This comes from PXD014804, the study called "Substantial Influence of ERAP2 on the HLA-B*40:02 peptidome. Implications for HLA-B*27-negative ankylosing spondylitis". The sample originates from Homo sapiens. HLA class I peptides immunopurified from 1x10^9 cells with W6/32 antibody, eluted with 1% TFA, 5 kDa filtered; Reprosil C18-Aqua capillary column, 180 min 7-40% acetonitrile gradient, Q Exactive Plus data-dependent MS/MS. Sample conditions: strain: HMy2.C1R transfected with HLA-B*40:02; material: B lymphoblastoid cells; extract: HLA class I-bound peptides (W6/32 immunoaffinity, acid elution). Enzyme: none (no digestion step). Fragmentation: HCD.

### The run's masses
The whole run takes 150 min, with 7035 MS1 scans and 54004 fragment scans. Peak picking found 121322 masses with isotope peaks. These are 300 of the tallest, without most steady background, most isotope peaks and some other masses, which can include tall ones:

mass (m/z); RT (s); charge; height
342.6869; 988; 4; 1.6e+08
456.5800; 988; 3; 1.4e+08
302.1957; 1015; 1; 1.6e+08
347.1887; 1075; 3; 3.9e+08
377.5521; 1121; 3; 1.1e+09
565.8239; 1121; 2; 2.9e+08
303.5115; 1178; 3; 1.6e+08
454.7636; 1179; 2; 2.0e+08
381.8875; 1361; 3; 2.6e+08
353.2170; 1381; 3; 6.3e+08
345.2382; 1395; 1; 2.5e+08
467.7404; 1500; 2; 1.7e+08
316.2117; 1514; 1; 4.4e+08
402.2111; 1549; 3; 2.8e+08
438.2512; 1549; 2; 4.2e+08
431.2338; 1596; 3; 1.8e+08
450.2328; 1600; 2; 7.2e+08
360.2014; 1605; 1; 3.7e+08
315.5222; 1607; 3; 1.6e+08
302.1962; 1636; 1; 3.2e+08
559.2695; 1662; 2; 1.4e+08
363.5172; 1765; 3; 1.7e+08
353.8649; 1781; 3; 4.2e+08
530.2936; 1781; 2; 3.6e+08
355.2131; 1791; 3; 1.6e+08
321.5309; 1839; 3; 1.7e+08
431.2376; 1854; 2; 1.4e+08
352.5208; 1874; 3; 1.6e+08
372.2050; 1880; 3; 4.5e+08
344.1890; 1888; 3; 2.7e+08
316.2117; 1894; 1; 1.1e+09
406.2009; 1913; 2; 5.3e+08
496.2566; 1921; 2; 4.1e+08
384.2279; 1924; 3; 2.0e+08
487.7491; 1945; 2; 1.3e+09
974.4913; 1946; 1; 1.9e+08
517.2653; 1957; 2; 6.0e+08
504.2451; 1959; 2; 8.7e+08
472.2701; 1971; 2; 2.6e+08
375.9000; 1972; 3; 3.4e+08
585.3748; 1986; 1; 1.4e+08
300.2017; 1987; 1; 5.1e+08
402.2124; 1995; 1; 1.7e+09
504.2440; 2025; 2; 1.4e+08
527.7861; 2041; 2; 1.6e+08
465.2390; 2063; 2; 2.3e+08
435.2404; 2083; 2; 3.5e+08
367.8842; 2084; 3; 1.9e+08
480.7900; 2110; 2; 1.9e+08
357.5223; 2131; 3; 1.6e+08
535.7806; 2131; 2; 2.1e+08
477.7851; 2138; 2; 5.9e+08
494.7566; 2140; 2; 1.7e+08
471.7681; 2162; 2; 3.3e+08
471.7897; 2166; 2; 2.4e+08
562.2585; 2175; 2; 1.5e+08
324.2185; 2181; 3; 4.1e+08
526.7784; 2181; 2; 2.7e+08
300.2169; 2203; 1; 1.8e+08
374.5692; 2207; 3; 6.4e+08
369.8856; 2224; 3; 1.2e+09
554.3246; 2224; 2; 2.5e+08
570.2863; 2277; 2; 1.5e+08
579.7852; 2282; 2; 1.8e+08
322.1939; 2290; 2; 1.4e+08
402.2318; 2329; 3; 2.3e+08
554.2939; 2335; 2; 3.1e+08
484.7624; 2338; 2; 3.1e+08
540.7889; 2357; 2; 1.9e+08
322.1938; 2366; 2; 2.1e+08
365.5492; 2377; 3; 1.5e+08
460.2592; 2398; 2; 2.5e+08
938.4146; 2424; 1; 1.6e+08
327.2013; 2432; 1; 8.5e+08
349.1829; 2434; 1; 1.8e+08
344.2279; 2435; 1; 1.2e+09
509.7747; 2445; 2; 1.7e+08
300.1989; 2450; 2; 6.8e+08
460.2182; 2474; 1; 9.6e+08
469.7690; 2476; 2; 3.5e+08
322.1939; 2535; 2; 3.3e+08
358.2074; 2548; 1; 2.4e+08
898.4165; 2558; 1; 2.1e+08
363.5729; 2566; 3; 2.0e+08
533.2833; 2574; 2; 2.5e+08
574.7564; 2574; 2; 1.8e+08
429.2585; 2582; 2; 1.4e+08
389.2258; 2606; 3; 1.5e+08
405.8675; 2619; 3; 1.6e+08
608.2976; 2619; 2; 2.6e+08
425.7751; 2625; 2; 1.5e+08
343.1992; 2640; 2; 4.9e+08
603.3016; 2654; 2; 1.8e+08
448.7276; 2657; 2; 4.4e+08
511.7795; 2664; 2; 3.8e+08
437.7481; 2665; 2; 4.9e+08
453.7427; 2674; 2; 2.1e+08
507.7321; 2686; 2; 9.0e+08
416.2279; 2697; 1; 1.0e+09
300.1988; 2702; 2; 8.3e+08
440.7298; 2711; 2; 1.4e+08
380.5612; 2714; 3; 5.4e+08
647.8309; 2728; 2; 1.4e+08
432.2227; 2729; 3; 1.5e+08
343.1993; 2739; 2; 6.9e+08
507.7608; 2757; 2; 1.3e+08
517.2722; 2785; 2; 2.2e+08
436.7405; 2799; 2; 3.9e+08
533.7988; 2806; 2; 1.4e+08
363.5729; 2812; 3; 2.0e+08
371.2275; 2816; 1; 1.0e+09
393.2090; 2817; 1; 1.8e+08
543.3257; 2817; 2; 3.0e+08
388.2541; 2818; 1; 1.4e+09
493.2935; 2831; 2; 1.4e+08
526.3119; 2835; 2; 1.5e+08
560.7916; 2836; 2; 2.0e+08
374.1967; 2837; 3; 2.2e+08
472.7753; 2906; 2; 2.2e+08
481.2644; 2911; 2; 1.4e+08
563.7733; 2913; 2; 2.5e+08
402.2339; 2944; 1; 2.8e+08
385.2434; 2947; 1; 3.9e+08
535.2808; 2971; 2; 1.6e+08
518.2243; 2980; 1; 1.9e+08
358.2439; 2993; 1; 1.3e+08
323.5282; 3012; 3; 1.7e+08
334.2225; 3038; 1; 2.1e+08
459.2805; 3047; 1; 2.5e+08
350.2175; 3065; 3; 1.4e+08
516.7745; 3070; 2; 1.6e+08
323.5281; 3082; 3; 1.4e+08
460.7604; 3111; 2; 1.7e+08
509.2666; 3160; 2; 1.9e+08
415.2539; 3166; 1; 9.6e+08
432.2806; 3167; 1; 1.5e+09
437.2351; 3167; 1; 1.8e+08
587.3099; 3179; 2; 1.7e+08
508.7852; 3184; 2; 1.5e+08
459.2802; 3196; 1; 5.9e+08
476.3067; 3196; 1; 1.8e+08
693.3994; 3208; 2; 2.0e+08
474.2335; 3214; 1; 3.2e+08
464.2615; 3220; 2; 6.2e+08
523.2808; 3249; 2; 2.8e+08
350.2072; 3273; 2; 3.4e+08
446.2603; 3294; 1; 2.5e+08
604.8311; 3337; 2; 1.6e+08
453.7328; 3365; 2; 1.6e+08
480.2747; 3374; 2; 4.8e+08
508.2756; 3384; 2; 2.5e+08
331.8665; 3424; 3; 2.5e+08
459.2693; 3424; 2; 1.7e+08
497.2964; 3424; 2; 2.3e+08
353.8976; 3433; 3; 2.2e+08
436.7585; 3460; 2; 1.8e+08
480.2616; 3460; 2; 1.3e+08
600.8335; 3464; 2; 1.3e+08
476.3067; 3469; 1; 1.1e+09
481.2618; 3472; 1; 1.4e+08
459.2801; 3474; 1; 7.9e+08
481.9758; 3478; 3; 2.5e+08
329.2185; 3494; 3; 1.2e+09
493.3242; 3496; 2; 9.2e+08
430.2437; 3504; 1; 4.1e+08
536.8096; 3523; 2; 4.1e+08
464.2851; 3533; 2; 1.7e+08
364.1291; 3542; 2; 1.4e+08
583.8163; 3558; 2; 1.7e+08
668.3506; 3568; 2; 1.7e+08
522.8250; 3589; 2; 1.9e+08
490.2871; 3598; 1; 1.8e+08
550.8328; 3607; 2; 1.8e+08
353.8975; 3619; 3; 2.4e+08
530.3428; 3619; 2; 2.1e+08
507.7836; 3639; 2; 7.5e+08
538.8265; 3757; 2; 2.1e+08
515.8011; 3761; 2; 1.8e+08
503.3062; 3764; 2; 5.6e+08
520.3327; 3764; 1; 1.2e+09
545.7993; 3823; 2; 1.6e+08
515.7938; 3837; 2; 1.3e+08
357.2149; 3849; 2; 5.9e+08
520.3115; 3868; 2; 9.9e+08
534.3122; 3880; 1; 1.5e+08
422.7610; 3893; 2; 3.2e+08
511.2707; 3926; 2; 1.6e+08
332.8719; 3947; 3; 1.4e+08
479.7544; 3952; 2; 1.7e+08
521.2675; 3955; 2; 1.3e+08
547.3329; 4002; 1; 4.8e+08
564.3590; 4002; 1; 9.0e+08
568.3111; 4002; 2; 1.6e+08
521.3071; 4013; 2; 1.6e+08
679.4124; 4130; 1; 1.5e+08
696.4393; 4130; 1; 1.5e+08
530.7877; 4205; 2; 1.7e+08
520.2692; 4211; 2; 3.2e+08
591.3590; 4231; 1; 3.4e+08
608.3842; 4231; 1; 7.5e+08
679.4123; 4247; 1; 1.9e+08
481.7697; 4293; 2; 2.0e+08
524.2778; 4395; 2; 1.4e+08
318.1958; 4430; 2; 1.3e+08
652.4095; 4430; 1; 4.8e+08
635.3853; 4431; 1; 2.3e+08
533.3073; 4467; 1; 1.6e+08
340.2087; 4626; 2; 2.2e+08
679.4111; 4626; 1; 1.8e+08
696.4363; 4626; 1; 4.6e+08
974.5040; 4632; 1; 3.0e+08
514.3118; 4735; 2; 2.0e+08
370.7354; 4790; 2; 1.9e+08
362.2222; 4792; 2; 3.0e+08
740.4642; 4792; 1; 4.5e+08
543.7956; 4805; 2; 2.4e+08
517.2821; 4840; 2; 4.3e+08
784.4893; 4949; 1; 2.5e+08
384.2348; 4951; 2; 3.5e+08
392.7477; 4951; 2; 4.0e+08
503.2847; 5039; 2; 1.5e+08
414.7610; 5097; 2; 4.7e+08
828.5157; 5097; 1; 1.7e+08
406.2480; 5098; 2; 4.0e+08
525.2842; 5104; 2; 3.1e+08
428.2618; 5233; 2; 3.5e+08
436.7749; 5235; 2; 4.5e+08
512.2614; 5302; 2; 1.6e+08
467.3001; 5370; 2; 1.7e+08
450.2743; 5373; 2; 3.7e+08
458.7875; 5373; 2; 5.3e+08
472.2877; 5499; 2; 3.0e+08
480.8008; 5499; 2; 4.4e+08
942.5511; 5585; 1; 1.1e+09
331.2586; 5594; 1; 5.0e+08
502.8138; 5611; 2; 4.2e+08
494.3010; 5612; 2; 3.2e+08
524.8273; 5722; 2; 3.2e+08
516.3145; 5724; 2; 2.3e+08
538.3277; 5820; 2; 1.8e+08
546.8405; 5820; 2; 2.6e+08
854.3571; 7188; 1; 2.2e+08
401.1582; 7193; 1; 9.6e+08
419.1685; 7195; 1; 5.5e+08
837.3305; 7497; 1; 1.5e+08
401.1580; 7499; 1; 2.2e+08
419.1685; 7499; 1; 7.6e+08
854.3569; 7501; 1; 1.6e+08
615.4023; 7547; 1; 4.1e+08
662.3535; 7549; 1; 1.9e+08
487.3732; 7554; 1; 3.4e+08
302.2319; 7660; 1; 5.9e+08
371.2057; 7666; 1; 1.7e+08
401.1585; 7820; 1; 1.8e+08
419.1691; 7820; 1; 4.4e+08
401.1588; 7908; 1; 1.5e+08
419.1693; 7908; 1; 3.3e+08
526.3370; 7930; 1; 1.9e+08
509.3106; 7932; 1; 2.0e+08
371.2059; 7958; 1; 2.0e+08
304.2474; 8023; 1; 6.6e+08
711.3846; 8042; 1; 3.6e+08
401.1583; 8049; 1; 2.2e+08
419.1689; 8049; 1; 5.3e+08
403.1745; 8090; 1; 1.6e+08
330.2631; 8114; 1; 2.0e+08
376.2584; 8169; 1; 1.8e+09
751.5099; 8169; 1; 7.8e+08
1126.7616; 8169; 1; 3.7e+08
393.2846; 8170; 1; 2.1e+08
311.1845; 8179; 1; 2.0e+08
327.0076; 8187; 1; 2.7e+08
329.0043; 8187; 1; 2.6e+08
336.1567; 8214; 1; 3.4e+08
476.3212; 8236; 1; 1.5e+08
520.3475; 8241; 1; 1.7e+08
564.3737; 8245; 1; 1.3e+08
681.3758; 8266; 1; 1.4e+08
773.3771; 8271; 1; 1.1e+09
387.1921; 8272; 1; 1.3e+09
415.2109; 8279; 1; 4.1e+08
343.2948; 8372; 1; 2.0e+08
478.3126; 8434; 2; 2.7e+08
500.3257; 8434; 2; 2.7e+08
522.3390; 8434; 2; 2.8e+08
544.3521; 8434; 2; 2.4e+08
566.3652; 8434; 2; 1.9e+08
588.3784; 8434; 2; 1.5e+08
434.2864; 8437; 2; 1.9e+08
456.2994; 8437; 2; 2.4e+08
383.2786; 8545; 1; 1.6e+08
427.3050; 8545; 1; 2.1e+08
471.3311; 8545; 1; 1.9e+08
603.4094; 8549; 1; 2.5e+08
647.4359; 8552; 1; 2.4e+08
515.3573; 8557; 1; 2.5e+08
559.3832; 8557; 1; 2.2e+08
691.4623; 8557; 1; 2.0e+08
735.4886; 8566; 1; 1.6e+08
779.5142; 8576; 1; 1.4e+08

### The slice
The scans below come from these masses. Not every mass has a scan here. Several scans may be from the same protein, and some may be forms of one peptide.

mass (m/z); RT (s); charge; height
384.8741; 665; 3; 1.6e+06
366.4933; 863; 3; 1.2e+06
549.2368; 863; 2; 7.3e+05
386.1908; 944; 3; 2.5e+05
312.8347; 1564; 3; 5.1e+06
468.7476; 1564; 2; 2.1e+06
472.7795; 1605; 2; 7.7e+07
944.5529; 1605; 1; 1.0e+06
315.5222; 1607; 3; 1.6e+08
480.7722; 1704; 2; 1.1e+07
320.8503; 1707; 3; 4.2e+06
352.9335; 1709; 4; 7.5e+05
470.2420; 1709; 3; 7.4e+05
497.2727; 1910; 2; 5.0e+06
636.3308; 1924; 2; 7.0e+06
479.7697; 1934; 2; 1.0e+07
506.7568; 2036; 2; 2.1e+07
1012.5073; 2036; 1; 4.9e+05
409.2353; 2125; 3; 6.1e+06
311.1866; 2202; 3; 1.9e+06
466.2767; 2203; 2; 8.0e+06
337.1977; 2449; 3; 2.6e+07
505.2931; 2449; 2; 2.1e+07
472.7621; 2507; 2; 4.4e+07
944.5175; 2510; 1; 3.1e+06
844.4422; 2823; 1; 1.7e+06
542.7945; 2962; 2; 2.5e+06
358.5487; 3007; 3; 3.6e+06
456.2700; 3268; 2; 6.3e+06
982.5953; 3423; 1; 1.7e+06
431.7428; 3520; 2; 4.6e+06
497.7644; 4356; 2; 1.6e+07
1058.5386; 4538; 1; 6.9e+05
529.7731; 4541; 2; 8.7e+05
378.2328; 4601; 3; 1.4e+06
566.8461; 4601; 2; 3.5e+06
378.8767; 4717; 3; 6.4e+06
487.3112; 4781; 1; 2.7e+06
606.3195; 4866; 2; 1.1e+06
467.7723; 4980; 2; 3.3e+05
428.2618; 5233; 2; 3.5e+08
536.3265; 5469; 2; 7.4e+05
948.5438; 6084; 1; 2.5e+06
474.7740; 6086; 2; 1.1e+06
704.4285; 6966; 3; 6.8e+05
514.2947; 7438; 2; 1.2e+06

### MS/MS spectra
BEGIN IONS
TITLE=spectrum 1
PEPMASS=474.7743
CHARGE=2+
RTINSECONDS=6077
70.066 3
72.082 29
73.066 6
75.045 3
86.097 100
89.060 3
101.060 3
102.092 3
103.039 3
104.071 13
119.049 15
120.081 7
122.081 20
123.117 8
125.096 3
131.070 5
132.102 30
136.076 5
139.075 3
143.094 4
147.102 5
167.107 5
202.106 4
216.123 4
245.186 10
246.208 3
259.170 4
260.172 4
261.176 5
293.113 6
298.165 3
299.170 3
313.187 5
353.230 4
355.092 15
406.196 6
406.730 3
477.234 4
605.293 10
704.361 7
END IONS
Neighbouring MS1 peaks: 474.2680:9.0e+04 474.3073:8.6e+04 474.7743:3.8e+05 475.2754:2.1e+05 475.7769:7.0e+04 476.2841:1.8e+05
Sequences that fit:
1) YELAQVLL, 0.99
From: Ankyrin repeat and KH domain-containing protein 1 (ANKHD1, Q8IWZ3) (or a close relative)
Peaks accounted for: y1 132.102 | y2 245.186 | b2 293.113 | b3 406.196 | b4 477.234 | b5 605.293 | b6 704.361 | int AQV 299.170 | int LAQ 313.187 | Imm-V 72.082 | Imm-L/I 86.097 | Imm-Y 136.076

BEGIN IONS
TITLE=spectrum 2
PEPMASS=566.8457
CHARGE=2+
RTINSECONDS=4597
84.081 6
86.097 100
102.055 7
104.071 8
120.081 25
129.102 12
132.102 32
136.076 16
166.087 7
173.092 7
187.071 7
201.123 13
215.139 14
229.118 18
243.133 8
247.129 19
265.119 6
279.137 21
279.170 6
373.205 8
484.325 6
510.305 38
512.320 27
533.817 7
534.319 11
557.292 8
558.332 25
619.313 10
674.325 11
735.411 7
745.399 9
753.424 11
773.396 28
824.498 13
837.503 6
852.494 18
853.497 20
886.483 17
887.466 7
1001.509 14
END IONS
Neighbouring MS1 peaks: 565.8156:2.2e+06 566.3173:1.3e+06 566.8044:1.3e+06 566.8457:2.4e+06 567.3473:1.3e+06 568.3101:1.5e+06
Sequences that fit:
1) RELLSRVFL, 0.90
From: Protein unc-45 homolog A (UNC45A, Q9H3U1)
Peaks accounted for: y1 132.102 | y2 279.170 | b4 512.320 | b7-NH3 837.503 | a4 484.325 | precursor-NH3^2 558.332 | Imm-L/I 86.097 | Imm-E 102.055 | Imm-F 120.081

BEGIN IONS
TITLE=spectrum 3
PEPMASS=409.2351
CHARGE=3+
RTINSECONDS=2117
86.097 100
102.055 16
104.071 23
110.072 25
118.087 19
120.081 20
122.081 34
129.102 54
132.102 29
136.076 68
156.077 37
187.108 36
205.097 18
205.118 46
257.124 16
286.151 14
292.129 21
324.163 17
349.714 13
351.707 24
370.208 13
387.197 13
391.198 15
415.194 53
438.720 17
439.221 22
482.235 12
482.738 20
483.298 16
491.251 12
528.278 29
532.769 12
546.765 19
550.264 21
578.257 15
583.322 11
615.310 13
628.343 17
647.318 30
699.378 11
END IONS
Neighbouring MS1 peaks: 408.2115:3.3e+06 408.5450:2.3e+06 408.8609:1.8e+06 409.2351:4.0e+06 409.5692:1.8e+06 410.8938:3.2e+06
Sequences that fit:
1) RELESKILTH, 0.98
From: SUN domain-containing protein 2 (SUN2, Q9UH99)
Peaks accounted for: y1 156.077 | y2 257.124 | y3 370.208 | y6^2 349.714 | b2 286.151 | b4 528.278 | b5 615.310 | Imm-L/I 86.097 | Imm-E 102.055 | Imm-H 110.072

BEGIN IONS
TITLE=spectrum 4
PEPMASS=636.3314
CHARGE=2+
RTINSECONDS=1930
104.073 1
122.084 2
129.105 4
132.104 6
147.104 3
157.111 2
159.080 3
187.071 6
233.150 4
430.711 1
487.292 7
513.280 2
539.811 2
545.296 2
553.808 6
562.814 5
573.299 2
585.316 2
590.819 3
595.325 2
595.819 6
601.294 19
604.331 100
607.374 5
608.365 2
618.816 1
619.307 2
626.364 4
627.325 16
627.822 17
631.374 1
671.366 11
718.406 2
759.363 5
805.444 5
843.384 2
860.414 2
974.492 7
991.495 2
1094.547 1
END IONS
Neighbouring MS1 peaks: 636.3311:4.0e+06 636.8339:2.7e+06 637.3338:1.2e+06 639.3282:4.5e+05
Sequences that fit:
1) REISDHVLRM[+15.9949], 0.60
2) none of these, 0.40
From: DNA replication licensing factor MCM3 (MCM3, P25205), if the peptide is right
Peaks accounted for: y5 671.366 | b5 601.294 | b9^2 553.808 | b9-NH3^2 545.296 | a5 573.299 | precursor-CH4SO^2 604.331 | precursor-H2O^2 627.325 | precursor-NH3^2 627.822

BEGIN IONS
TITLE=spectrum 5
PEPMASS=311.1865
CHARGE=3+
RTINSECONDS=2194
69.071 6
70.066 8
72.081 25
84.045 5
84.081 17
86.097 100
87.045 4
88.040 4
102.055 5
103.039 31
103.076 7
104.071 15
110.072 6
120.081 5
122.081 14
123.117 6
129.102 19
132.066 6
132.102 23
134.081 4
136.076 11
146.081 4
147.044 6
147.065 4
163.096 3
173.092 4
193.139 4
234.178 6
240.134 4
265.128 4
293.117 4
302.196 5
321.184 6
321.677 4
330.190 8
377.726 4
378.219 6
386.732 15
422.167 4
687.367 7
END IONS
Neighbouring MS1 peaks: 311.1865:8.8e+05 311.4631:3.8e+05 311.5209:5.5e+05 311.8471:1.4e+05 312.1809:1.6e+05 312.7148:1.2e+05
Sequences that fit:
1) KEKDSVIL, 0.90
From: Breast cancer type 2 susceptibility protein (BRCA2, P51587)
Peaks accounted for: y1 132.102 | b6 687.367 | b2-H2O 240.134 | Imm-V 72.081 | Imm-E-H2O 84.045 | Imm-K-NH3 84.081 | Imm-L/I 86.097 | Imm-D 88.040 | Imm-E 102.055

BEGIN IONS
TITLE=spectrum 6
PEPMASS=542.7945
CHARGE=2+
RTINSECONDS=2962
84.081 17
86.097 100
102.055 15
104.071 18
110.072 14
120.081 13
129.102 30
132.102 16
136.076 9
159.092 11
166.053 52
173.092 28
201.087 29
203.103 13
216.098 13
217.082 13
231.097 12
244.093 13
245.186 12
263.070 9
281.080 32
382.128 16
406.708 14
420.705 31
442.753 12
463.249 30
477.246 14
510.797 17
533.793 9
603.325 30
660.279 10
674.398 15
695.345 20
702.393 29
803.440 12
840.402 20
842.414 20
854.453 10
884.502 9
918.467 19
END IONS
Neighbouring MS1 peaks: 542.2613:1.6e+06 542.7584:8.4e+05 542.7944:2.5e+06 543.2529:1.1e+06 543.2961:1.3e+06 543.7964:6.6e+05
Sequences that fit:
1) AENKLM[+15.9949]HIL, 0.70
2) AEKAGM[+15.9949]VHLL, 0.20
From: Breast cancer type 2 susceptibility protein (BRCA2, P51587), if the peptide is right
Fragments explained for the leading candidate: y1 132.102 | y2 245.186 | y7 884.502 | y7^2 442.753 | b2 201.087 | b7 840.402 | b7^2 420.705 | b8^2 477.246 | a2 173.092 | precursor-CH4SO^2 510.797 | precursor-H2O^2 533.793 | Imm-K-NH3 84.081 | Imm-L/I 86.097 | Imm-E 102.055 | Imm-H 110.072
Another precursor seems to contribute: REFAVVTDM[+15.9949], 2+, precursor 542.26. Ions: y1 166.053 | y2 281.080 | y3 382.128 | b5 603.325 | b6 702.393 | b7 803.440 | b8 918.467

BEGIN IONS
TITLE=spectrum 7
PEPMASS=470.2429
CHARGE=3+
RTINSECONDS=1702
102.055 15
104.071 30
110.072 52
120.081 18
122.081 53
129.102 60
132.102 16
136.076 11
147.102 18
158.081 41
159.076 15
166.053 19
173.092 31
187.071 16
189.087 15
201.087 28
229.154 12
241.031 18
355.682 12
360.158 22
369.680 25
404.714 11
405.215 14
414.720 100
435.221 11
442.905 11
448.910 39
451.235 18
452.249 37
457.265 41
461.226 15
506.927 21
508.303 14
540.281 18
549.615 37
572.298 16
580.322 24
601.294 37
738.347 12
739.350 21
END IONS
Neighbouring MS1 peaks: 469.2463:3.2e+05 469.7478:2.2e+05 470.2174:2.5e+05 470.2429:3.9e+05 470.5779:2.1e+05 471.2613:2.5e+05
Sequences that fit:
1) REISDHVLRM[+15.9949]H, 0.90
From: DNA replication licensing factor MCM3 (MCM3, P25205)
Peaks accounted for: y4 572.298 | y6^2 404.714 | b5 601.294 | b6 738.347 | b6^2 369.680 | y4-CH4SO 508.303 | precursor-CH4SO^3 448.910 | Imm-E 102.055 | Imm-H 110.072

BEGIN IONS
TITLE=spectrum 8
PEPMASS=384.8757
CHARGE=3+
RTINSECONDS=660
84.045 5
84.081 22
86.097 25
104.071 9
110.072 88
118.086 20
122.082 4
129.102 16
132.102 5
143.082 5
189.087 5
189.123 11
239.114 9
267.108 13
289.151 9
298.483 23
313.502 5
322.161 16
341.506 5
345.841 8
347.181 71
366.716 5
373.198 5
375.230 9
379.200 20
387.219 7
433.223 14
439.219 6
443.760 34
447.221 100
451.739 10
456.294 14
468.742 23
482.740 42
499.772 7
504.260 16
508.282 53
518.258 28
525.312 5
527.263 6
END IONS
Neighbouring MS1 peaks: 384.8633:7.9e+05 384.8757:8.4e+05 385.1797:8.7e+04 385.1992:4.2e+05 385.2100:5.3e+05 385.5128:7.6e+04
Sequences that fit:
1) HEHHRPRAL, 0.99
From: Serine/threonine-protein kinase SIK3 (SIK3, Q9Y2K2)
Peaks accounted for: y1 132.102 | y4 456.294 | y6^2 375.230 | y7^2 443.760 | y8^2 508.282 | b2 267.108 | y6-NH3^2 366.716 | y8-NH3^2 499.772 | a2 239.114 | precursor-NH3^3 379.200 | Imm-E-H2O 84.045 | Imm-L/I 86.097 | Imm-H 110.072

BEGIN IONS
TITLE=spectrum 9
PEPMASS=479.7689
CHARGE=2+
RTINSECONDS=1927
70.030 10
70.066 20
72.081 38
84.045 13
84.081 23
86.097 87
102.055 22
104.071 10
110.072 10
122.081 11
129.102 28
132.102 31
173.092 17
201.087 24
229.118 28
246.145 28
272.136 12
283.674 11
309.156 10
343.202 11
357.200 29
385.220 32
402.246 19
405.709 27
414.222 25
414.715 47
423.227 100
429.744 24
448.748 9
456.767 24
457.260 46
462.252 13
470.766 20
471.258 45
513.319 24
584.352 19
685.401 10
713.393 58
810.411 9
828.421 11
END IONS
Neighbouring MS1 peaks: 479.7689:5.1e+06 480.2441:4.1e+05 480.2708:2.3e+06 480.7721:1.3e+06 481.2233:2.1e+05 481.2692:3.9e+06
Sequences that fit:
1) RDLKAENL, 0.99
From: Serine/threonine-protein kinase SIK3 (SIK3, Q9Y2K2) (or a close relative)
Peaks accounted for: y1 132.102 | y2 246.145 | b2 272.136 | b3 385.220 | b4 513.319 | b5 584.352 | b6 713.393 | b6^2 357.200 | b7^2 414.222 | y2-NH3 229.118 | b5-H2O^2 283.674 | b7-NH3 810.411 | b7-NH3^2 405.709 | a6 685.401 | precursor-H2O^2 470.766 | precursor-NH3^2 471.258 | int AE-CO 173.092 | int AE 201.087 | Imm-E-H2O 84.045 | Imm-K-NH3 84.081 | Imm-L/I 86.097 | Imm-E 102.055

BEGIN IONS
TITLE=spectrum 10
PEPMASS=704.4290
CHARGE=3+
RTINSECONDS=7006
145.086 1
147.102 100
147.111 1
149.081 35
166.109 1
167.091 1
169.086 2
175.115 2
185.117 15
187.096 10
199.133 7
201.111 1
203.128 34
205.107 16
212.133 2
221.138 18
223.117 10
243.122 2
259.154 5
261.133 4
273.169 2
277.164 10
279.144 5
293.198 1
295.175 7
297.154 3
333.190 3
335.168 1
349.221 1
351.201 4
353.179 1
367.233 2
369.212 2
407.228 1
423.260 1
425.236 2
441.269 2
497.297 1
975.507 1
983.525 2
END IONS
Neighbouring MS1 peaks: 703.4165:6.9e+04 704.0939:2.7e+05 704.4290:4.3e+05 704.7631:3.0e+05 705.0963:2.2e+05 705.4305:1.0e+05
Sequences that fit: not identified

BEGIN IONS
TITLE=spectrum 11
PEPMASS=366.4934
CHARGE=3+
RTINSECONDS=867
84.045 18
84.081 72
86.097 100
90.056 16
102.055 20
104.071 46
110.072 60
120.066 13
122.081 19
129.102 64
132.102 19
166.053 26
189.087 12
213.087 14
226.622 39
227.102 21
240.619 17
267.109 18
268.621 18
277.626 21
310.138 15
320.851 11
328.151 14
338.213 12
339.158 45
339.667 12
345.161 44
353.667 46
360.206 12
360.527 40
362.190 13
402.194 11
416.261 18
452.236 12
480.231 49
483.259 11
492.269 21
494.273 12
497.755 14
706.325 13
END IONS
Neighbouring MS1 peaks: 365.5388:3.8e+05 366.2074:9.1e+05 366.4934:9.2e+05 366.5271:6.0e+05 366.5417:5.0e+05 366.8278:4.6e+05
Sequences that fit:
1) REGHPEPEM[+15.9949], 0.99
From: Zinc finger protein 697 (ZNF697, Q5TEC3)
Peaks accounted for: y1 166.053 | b4 480.231 | b4^2 240.619 | b6 706.325 | b6^2 353.667 | b7^2 402.194 | y3-CH4SO 328.151 | a4 452.236 | precursor-CH4SO^3 345.161 | Imm-E-H2O 84.045 | Imm-E 102.055 | Imm-H 110.072

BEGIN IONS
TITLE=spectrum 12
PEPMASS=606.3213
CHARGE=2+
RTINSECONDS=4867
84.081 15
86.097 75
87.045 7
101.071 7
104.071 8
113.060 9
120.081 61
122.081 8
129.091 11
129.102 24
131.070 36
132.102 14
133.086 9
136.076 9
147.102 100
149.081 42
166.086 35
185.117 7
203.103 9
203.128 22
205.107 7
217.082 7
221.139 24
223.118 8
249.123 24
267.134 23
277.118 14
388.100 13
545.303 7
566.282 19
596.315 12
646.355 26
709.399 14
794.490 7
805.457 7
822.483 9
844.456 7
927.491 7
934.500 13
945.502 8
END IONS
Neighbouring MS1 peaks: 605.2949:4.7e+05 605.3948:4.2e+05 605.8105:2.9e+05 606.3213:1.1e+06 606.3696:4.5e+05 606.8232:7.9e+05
Sequences that fit:
1) KEFQLPTTTF, 0.90
From: 2-oxoglutarate dehydrogenase-like, mitochondrial (OGDHL, Q9ULD0)
Peaks accounted for: y1 166.086 | y2 267.134 | y5 566.282 | b5 646.355 | b7 844.456 | b8 945.502 | y2-H2O 249.123 | b8-H2O 927.491 | Imm-K-NH3 84.081 | Imm-L/I 86.097 | Imm-Q 101.071 | Imm-F 120.081

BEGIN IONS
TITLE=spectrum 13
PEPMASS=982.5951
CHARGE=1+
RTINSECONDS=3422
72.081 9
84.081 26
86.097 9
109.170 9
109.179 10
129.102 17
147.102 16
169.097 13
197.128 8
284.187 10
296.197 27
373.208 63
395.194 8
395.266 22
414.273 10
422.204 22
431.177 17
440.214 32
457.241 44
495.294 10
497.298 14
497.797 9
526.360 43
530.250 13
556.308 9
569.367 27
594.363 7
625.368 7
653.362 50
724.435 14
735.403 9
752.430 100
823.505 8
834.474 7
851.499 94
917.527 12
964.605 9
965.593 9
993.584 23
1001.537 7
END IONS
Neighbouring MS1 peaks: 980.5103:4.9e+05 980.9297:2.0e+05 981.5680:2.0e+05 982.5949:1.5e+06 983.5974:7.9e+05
Sequences that fit:
1) KEAQPVVVI, 0.95
From: Cytoplasmic tRNA 2-thiolation protein 2 (CTU2, Q2VPK5)
Peaks accounted for: y5 526.360 | b4 457.241 | b6 653.362 | b7 752.430 | b8 851.499 | b4-NH3 440.214 | b7-NH3 735.403 | b8-NH3 834.474 | a6 625.368 | a7 724.435 | a8 823.505 | int PV 197.128 | int PVV 296.197 | int PVVV 395.266 | Imm-V 72.081 | Imm-K-NH3 84.081 | Imm-L/I 86.097

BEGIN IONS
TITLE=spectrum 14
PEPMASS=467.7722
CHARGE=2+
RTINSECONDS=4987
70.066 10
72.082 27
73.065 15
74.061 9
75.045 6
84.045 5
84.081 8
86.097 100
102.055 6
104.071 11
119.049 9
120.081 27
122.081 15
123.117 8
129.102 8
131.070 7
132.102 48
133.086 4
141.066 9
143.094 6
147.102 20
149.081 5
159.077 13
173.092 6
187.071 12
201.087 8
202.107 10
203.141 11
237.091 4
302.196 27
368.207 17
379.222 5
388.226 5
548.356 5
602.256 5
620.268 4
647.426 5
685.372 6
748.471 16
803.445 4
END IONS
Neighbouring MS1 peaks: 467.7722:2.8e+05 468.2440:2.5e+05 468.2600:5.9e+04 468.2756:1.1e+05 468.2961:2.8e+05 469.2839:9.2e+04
Sequences that fit:
1) GETVRFLL, 0.85
2) TGEVFRLL, 0.15
From: Trafficking protein particle complex subunit 14 (TRAPPC14, Q8WVR3)
Fragments explained for the leading candidate: y1 132.102 | y4 548.356 | y5 647.426 | y6 748.471 | b2 187.071 | b7 803.445 | a2 159.077 | Imm-V 72.082 | Imm-T 74.061 | Imm-E-H2O 84.045 | Imm-L/I 86.097 | Imm-E 102.055 | Imm-F 120.081

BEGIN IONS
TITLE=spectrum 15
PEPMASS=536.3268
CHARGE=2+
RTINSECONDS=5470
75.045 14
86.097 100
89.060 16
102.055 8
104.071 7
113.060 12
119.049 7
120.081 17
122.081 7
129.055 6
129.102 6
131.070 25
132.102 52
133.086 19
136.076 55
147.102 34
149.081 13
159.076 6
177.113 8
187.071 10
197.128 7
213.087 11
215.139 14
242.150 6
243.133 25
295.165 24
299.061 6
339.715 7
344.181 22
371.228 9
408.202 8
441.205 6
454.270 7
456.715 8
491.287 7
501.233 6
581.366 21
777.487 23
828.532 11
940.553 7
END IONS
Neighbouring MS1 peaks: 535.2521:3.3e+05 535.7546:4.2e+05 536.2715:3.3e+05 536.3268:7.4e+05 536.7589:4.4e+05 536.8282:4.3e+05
Sequences that fit:
1) KEPLLPVYL, 0.99
From: Terminal uridylyltransferase 7 (TUT7, Q5VYS8)
Peaks accounted for: y1 132.102 | y2 295.165 | y4 491.287 | b5 581.366 | b6^2 339.715 | b7 777.487 | b8 940.553 | int PV 197.128 | Imm-L/I 86.097 | Imm-E 102.055 | Imm-Y 136.076

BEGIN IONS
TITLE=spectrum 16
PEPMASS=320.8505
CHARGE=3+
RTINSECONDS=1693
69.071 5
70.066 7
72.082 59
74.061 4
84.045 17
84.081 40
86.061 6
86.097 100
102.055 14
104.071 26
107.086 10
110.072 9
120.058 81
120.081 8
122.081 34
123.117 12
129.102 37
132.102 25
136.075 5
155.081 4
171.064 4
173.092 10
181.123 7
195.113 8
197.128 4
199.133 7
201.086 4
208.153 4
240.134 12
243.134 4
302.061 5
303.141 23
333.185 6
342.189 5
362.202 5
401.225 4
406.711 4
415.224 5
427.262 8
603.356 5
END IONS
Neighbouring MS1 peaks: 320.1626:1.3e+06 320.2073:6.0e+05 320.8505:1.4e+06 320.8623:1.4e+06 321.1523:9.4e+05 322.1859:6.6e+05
Sequences that fit:
1) KESQKVEL, 0.85
2) none of these, 0.15
From: DNA replication licensing factor MCM3 (MCM3, P25205)
Peaks accounted for: y1 132.102 | b3^2 173.092 | b7^2 415.224 | y2-H2O 243.134 | b2-H2O 240.134 | b6-NH3^2 342.189 | b7-NH3^2 406.711 | Imm-V 72.082 | Imm-E-H2O 84.045 | Imm-K-NH3 84.081 | Imm-L/I 86.097 | Imm-E 102.055

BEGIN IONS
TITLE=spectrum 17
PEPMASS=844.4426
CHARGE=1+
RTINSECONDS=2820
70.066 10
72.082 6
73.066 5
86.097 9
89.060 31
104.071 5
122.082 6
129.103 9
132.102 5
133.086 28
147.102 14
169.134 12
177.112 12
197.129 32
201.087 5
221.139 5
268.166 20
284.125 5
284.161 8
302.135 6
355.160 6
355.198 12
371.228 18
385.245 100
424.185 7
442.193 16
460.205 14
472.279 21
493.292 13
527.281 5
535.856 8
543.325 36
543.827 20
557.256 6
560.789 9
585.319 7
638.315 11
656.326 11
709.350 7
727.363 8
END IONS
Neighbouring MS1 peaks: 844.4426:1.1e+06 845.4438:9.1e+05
Sequences that fit:
1) AETASPVAV, 0.99
From: Pericentriolar material 1 protein (PCM1, Q15154)
Peaks accounted for: y4 385.245 | y5 472.279 | b2 201.087 | b3 302.135 | b5 460.205 | b6 557.256 | b7 656.326 | b8 727.363 | b4-H2O 355.160 | b5-H2O 442.193 | b7-H2O 638.315 | b8-H2O 709.350 | int PVA 268.166 | int SPV 284.161 | int ASPV 355.198 | Imm-P 70.066 | Imm-V 72.082

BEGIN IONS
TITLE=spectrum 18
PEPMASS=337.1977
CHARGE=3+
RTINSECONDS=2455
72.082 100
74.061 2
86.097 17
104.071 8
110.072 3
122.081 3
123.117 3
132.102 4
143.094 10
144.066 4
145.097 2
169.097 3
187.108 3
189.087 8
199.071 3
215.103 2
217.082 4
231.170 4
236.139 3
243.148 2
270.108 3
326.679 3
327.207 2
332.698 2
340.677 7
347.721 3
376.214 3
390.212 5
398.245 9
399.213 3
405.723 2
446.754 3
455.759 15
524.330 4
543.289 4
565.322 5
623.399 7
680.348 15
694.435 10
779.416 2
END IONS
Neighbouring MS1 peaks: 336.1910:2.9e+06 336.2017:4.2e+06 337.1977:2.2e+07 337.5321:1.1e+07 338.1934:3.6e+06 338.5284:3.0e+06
Sequences that fit:
1) VDTAVRHVL, 0.99
From: Small ribosomal subunit protein uS3 (RPS3, P23396)
Peaks accounted for: y1 132.102 | y2 231.170 | y4 524.330 | y5 623.399 | y6 694.435 | y6^2 347.721 | y7^2 398.245 | y8^2 455.759 | b2 215.103 | b7 779.416 | b7^2 390.212 | y8-H2O^2 446.754 | a2 187.108 | int DT-CO 189.087 | int DT-H2O 199.071 | int DT 217.082 | Imm-V 72.082 | Imm-T 74.061 | Imm-L/I 86.097 | Imm-H 110.072

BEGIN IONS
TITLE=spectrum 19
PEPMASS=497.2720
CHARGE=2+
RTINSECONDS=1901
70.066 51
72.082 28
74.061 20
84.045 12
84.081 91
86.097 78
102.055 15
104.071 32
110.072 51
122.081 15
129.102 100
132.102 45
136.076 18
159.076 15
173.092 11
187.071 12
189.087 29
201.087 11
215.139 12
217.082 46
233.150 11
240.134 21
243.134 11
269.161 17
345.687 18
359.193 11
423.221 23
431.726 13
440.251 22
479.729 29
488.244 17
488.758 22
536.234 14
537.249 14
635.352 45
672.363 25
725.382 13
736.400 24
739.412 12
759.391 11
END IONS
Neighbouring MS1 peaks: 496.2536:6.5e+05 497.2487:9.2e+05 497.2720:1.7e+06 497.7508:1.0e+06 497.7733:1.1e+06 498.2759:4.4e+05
Sequences that fit:
1) KETPPTAHL, 0.99
From: Ankyrin repeat and KH domain-containing protein 1 (ANKHD1, Q8IWZ3)
Peaks accounted for: y1 132.102 | y2 269.161 | y6 635.352 | y7 736.400 | b3 359.193 | b7 725.382 | b8^2 431.726 | b2-H2O 240.134 | precursor-NH3^2 488.758 | Imm-P 70.066 | Imm-T 74.061 | Imm-E-H2O 84.045 | Imm-K-NH3 84.081 | Imm-L/I 86.097 | Imm-E 102.055 | Imm-H 110.072

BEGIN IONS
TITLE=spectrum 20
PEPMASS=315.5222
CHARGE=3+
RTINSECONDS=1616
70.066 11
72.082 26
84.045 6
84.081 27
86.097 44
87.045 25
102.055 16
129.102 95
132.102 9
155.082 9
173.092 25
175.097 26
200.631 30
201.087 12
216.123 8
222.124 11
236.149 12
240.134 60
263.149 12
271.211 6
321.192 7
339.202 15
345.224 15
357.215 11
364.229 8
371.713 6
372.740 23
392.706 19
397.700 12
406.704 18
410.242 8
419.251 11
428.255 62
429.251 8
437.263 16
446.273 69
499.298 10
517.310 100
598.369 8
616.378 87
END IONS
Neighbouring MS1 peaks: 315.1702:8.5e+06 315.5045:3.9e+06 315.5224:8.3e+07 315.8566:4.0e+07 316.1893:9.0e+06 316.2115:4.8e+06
Sequences that fit:
1) AEKVATRGL, 0.99
From: Small ribosomal subunit protein uS3 (RPS3, P23396)
Peaks accounted for: y1 132.102 | y3 345.224 | y4 446.273 | y5 517.310 | y6 616.378 | y7^2 372.740 | y8^2 437.263 | b2 201.087 | b4 428.255 | y4-NH3 429.251 | y5-H2O 499.298 | y6-H2O 598.369 | y7-NH3^2 364.229 | b4-H2O 410.242 | a2 173.092 | int EKV-H2O 339.202 | int EKV 357.215 | Imm-V 72.082 | Imm-E-H2O 84.045 | Imm-K-NH3 84.081 | Imm-L/I 86.097 | Imm-E 102.055

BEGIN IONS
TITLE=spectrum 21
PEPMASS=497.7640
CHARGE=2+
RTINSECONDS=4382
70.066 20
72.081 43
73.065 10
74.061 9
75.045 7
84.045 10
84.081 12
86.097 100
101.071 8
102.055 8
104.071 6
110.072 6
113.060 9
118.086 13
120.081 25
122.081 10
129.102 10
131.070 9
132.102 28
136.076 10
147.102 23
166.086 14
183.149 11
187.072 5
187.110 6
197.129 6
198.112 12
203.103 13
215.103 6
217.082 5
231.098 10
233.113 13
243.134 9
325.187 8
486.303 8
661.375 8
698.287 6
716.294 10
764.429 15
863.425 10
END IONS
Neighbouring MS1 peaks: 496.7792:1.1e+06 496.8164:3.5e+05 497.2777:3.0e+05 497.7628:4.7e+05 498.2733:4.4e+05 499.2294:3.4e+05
Sequences that fit:
1) TEIRFSEL, 0.85
2) none of these, 0.15
From: Protein AAR2 homolog (AAR2, Q9Y312)
Peaks accounted for: y1 132.102 | y6 764.429 | b2 231.098 | b7 863.425 | y2-H2O 243.134 | a1 74.061 | a2 203.103 | Imm-E-H2O 84.045 | Imm-L/I 86.097 | Imm-E 102.055 | Imm-F 120.081

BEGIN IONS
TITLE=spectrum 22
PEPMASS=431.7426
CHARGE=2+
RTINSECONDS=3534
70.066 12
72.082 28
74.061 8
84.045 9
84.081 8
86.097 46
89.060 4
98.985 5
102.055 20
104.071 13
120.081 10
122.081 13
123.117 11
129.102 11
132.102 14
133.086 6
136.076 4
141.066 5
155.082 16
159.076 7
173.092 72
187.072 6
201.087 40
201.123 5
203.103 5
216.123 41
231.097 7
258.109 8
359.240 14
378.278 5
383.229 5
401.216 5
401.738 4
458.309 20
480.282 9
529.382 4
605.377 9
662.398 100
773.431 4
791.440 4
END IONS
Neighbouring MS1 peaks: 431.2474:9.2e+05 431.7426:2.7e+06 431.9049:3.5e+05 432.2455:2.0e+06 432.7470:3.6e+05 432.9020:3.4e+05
Sequences that fit:
1) AEGFVRAL, 0.99
From: Transcription factor Jun (JUN, P05412)
Peaks accounted for: y1 132.102 | y3 359.240 | y4 458.309 | y5 605.377 | y6 662.398 | y7 791.440 | b2 201.087 | b3 258.109 | y7-H2O 773.431 | a2 173.092 | int EG-CO 159.076 | int EG 187.072 | Imm-V 72.082 | Imm-E-H2O 84.045 | Imm-L/I 86.097 | Imm-E 102.055 | Imm-F 120.081

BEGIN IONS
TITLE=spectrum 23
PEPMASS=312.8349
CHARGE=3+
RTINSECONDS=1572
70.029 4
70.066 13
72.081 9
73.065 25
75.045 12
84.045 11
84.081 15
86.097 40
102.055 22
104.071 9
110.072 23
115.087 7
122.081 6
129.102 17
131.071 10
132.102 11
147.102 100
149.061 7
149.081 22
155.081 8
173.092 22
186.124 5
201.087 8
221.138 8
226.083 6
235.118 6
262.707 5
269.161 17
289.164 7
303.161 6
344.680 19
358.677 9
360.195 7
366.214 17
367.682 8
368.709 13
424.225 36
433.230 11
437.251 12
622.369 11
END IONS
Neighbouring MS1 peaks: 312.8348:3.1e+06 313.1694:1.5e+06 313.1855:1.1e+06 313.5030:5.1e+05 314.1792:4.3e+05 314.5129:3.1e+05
Sequences that fit:
1) AENGKAPHL, 0.99
From: Ankyrin repeat domain-containing protein 13C (ANKRD13C, Q8N6S4)
Peaks accounted for: y1 132.102 | y2 269.161 | y3 366.214 | y4 437.251 | y6 622.369 | y7^2 368.709 | y8^2 433.230 | b2 201.087 | y7-NH3^2 360.195 | y8-H2O^2 424.225 | a2 173.092 | Imm-P 70.066 | Imm-E-H2O 84.045 | Imm-K-NH3 84.081 | Imm-L/I 86.097 | Imm-E 102.055 | Imm-H 110.072

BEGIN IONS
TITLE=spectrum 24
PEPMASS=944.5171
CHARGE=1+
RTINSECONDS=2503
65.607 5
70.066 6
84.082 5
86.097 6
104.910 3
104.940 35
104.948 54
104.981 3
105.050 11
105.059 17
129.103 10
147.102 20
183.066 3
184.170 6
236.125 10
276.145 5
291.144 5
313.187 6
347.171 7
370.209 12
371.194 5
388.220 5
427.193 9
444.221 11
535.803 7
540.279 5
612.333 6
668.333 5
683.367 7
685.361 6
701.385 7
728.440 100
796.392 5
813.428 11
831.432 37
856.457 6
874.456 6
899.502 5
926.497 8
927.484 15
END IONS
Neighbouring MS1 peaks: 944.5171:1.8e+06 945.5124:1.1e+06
Sequences that fit:
1) SEARIQQL, 0.99
From: SUN domain-containing protein 2 (SUN2, Q9UH99)
Peaks accounted for: y3 388.220 | y6 728.440 | b4 444.221 | b6 685.361 | b7 813.428 | y3-H2O 370.209 | b4-NH3 427.193 | b5-NH3 540.279 | b6-NH3 668.333 | b7-NH3 796.392 | precursor-H2O 926.497 | precursor-NH3 927.484 | Imm-L/I 86.097

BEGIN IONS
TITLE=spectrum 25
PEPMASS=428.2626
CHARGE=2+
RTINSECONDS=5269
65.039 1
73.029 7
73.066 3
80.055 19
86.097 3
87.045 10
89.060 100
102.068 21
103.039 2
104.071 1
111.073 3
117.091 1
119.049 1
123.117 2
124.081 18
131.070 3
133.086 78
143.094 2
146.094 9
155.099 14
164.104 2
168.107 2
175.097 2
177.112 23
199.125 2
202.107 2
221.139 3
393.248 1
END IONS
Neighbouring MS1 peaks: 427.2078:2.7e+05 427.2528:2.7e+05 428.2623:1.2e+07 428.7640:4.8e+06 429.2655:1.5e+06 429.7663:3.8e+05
Sequences that fit: not identified

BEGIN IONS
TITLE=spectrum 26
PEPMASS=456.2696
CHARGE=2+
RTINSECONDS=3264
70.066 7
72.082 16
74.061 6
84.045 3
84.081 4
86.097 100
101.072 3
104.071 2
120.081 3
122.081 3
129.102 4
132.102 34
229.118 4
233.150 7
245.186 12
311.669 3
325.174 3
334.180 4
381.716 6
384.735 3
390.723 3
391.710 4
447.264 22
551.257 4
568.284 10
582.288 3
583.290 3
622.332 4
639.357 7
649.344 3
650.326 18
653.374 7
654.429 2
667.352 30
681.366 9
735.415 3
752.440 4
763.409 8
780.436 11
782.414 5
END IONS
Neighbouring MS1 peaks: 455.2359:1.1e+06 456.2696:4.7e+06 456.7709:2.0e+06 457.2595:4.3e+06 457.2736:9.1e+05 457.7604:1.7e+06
Sequences that fit:
1) QERPGVLL, 0.99
From: Tubulin--tyrosine ligase-like protein 12 (TTLL12, Q14166)
Peaks accounted for: y1 132.102 | y2 245.186 | y6 654.429 | b5 568.284 | b6 667.352 | b6^2 334.180 | b7 780.436 | b7^2 390.723 | b5-NH3 551.257 | b6-H2O 649.344 | b6-NH3 650.326 | b6-H2O^2 325.174 | b7-NH3 763.409 | b7-H2O^2 381.716 | a1 101.072 | a6 639.357 | a7 752.440 | precursor-H2O^2 447.264 | Imm-P 70.066 | Imm-V 72.082 | Imm-E-H2O 84.045 | Imm-L/I 86.097

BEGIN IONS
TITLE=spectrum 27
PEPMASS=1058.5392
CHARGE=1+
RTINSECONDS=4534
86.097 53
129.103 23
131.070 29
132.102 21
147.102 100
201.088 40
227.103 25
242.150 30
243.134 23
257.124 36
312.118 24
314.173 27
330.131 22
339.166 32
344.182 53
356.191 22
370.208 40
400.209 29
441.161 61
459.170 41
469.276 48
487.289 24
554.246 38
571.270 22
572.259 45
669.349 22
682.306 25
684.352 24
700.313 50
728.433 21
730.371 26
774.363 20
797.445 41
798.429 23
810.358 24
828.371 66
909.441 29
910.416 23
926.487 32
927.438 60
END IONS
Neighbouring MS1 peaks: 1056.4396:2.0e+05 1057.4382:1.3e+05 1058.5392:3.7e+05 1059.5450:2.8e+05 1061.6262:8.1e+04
Sequences that fit:
1) EEAELQQVL, 0.99
From: Ankyrin repeat domain-containing protein 13A (ANKRD13A, Q8IZ07)
Peaks accounted for: y1 132.102 | y4 487.289 | b3 330.131 | b4 459.170 | b5 572.259 | b6 700.313 | b7 828.371 | b8 927.438 | y4-H2O 469.276 | b4-H2O 441.161 | b5-H2O 554.246 | b6-H2O 682.306 | b7-H2O 810.358 | b8-H2O 909.441 | b8-NH3 910.416 | int EA 201.088 | int LQ 242.150 | int EL 243.134 | int QQ 257.124 | int AEL 314.173 | int QQV 356.191 | int LQQ 370.208 | Imm-L/I 86.097

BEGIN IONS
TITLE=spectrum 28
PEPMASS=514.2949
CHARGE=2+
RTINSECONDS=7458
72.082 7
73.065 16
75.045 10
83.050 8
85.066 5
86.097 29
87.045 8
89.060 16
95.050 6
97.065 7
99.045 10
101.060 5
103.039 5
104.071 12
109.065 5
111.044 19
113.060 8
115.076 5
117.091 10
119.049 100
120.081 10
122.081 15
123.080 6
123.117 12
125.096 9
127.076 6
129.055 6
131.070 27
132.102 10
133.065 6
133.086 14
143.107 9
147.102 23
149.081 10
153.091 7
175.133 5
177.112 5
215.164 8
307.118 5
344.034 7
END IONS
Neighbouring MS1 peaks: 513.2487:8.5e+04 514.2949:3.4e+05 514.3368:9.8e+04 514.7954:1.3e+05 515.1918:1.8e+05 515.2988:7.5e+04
Sequences that fit: not identified

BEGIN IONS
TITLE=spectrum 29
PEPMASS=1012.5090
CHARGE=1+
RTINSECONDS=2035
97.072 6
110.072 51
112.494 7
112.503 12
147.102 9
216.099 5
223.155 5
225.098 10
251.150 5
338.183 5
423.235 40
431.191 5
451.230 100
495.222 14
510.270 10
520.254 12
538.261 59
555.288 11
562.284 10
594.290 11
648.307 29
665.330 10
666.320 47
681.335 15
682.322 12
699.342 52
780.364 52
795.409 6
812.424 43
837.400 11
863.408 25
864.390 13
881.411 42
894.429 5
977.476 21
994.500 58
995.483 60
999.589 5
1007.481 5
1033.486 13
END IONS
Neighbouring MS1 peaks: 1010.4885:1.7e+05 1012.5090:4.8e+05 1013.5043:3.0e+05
Sequences that fit:
1) AELHSQNTL, 0.99
From: Transcription factor Jun (JUN, P05412)
Peaks accounted for: y5 562.284 | y6 699.342 | y7 812.424 | b4 451.230 | b5 538.261 | b6 666.320 | b7 780.364 | b8 881.411 | y6-H2O 681.335 | y6-NH3 682.322 | b5-H2O 520.254 | b6-H2O 648.307 | b8-H2O 863.408 | b8-NH3 864.390 | a4 423.235 | a5 510.270 | precursor-H2O 994.500 | precursor-NH3 995.483 | int SQ 216.099 | int LH-CO 223.155 | int HS 225.098 | int LH 251.150 | int LHS 338.183 | int SQNT 431.191 | Imm-H 110.072

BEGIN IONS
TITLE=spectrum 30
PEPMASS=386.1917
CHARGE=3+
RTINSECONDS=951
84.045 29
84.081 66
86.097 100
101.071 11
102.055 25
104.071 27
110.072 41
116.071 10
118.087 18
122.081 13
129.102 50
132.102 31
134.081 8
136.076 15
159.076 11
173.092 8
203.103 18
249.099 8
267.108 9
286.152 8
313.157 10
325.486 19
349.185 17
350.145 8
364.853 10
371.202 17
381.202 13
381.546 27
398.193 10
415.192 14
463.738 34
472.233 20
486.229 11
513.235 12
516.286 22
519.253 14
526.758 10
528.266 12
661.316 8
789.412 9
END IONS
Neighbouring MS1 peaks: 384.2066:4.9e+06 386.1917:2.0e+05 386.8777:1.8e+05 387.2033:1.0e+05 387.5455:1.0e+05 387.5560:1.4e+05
Sequences that fit:
1) TEHKDREEL, 0.99
From: Glutamate-rich protein 3 (ERICH3, Q5RHP9)
Peaks accounted for: y1 132.102 | y5 661.316 | y6 789.412 | y7^2 463.738 | b8^2 513.235 | y8-H2O^2 519.253 | b3-H2O 350.145 | a2 203.103 | int REE 415.192 | Imm-E-H2O 84.045 | Imm-K-NH3 84.081 | Imm-L/I 86.097 | Imm-E 102.055 | Imm-H 110.072

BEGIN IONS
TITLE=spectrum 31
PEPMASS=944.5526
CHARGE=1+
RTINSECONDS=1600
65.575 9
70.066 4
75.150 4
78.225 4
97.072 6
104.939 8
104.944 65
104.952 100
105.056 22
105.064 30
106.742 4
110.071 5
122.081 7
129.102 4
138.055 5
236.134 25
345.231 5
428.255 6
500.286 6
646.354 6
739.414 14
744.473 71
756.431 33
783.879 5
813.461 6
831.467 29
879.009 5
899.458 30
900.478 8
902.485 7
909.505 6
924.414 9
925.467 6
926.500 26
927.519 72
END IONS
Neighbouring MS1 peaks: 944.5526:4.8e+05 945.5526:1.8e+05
Sequences that fit:
1) AEKVATRGL, 0.98
From: Small ribosomal subunit protein uS3 (RPS3, P23396)
Peaks accounted for: y3 345.231 | y7 744.473 | b4 428.255 | b7 756.431 | b8 813.461 | y5-NH3 500.286 | b7-NH3 739.414 | precursor-NH3 927.519

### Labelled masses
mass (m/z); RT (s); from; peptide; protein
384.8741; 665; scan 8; HEHHRPRAL; SIK3
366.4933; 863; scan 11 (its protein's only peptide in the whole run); REGHPEPEM[+15.9949]; ZNF697 (rests on one peptide)
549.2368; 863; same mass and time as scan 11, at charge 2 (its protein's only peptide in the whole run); REGHPEPEM[+15.9949]; ZNF697 (rests on one peptide)
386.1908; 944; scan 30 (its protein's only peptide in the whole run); TEHKDREEL; ERICH3 (rests on one peptide)
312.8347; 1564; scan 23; AENGKAPHL; ANKRD13C
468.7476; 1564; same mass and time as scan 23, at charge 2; AENGKAPHL; ANKRD13C
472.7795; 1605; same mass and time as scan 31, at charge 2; AEKVATRGL; RPS3
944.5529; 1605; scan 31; AEKVATRGL; RPS3
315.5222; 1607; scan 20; AEKVATRGL; RPS3
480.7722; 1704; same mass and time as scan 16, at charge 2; KESQKVEL; MCM3
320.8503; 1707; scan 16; KESQKVEL; MCM3
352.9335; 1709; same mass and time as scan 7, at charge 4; REISDHVLRM[+15.9949]H; MCM3
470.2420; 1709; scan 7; REISDHVLRM[+15.9949]H; MCM3
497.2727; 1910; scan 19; KETPPTAHL; ANKHD1
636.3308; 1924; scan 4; REISDHVLRM[+15.9949] (uncertain); MCM3, if the peptide is right
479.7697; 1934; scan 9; RDLKAENL; SIK3 (or a close relative)
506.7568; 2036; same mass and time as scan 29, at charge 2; AELHSQNTL; JUN
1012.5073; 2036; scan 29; AELHSQNTL; JUN
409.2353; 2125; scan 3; RELESKILTH; SUN2
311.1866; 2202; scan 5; KEKDSVIL; BRCA2
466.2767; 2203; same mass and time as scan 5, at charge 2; KEKDSVIL; BRCA2
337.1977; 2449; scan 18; VDTAVRHVL; RPS3
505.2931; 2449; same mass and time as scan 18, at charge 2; VDTAVRHVL; RPS3
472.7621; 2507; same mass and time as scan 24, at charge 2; SEARIQQL; SUN2
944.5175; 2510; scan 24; SEARIQQL; SUN2
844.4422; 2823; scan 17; AETASPVAV; PCM1
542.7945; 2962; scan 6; AENKLM[+15.9949]HIL (uncertain); BRCA2, if the peptide is right
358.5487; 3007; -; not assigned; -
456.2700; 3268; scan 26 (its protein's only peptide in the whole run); QERPGVLL; TTLL12 (rests on one peptide)
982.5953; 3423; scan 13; KEAQPVVVI; CTU2
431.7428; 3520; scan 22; AEGFVRAL; JUN
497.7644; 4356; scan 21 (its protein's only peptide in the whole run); TEIRFSEL; AAR2 (rests on one peptide)
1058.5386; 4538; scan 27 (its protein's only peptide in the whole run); EEAELQQVL; ANKRD13A (rests on one peptide)
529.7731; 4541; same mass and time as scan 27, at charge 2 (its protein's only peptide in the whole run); EEAELQQVL; ANKRD13A (rests on one peptide)
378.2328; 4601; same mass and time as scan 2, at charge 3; RELLSRVFL; UNC45A
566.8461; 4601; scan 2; RELLSRVFL; UNC45A
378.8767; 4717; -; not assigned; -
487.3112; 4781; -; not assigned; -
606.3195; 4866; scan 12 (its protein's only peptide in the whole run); KEFQLPTTTF; OGDHL (rests on one peptide)
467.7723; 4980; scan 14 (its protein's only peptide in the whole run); GETVRFLL; TRAPPC14 (rests on one peptide)
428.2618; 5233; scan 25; likely an ethoxylated polymer, one of a series with steps of C2H4O; -
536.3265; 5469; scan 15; KEPLLPVYL; TUT7
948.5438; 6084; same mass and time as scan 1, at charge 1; YELAQVLL; ANKHD1 (or a close relative)
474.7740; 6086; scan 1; YELAQVLL; ANKHD1 (or a close relative)
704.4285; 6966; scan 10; not assigned; -
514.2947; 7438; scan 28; not assigned; -

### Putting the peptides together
- Scans 1 and 19: 2 peptides of Ankyrin repeat and KH domain-containing protein 1 (ANKHD1, Q8IWZ3). These scans cover residues 251-258 and 1551-1559 of its 2542 residues. 1 of the peptides could also come from a close relative.
- Scans 3 and 24: 2 peptides of SUN domain-containing protein 2 (SUN2, Q9UH99). These scans cover residues 384-391 and 486-495 of its 717 residues.
- Scans 7 and 16: 2 peptides of DNA replication licensing factor MCM3 (MCM3, P25205). These scans cover residues 495-505 and 732-739 of its 808 residues. Scan 4 may belong here too.
- Scans 8 and 9: 2 peptides of Serine/threonine-protein kinase SIK3 (SIK3, Q9Y2K2). These scans cover residues 187-194 and 1204-1212 of its 1321 residues. 1 of the peptides could also come from a close relative.
- Scans 18, 20 and 31: 2 peptides of Small ribosomal subunit protein uS3 (RPS3, P23396). These scans cover residues 88-96 and 168-176 of its 243 residues.
- Scans 22 and 29: 2 peptides of Transcription factor Jun (JUN, P05412). These scans cover residues 111-127 of its 331 residues.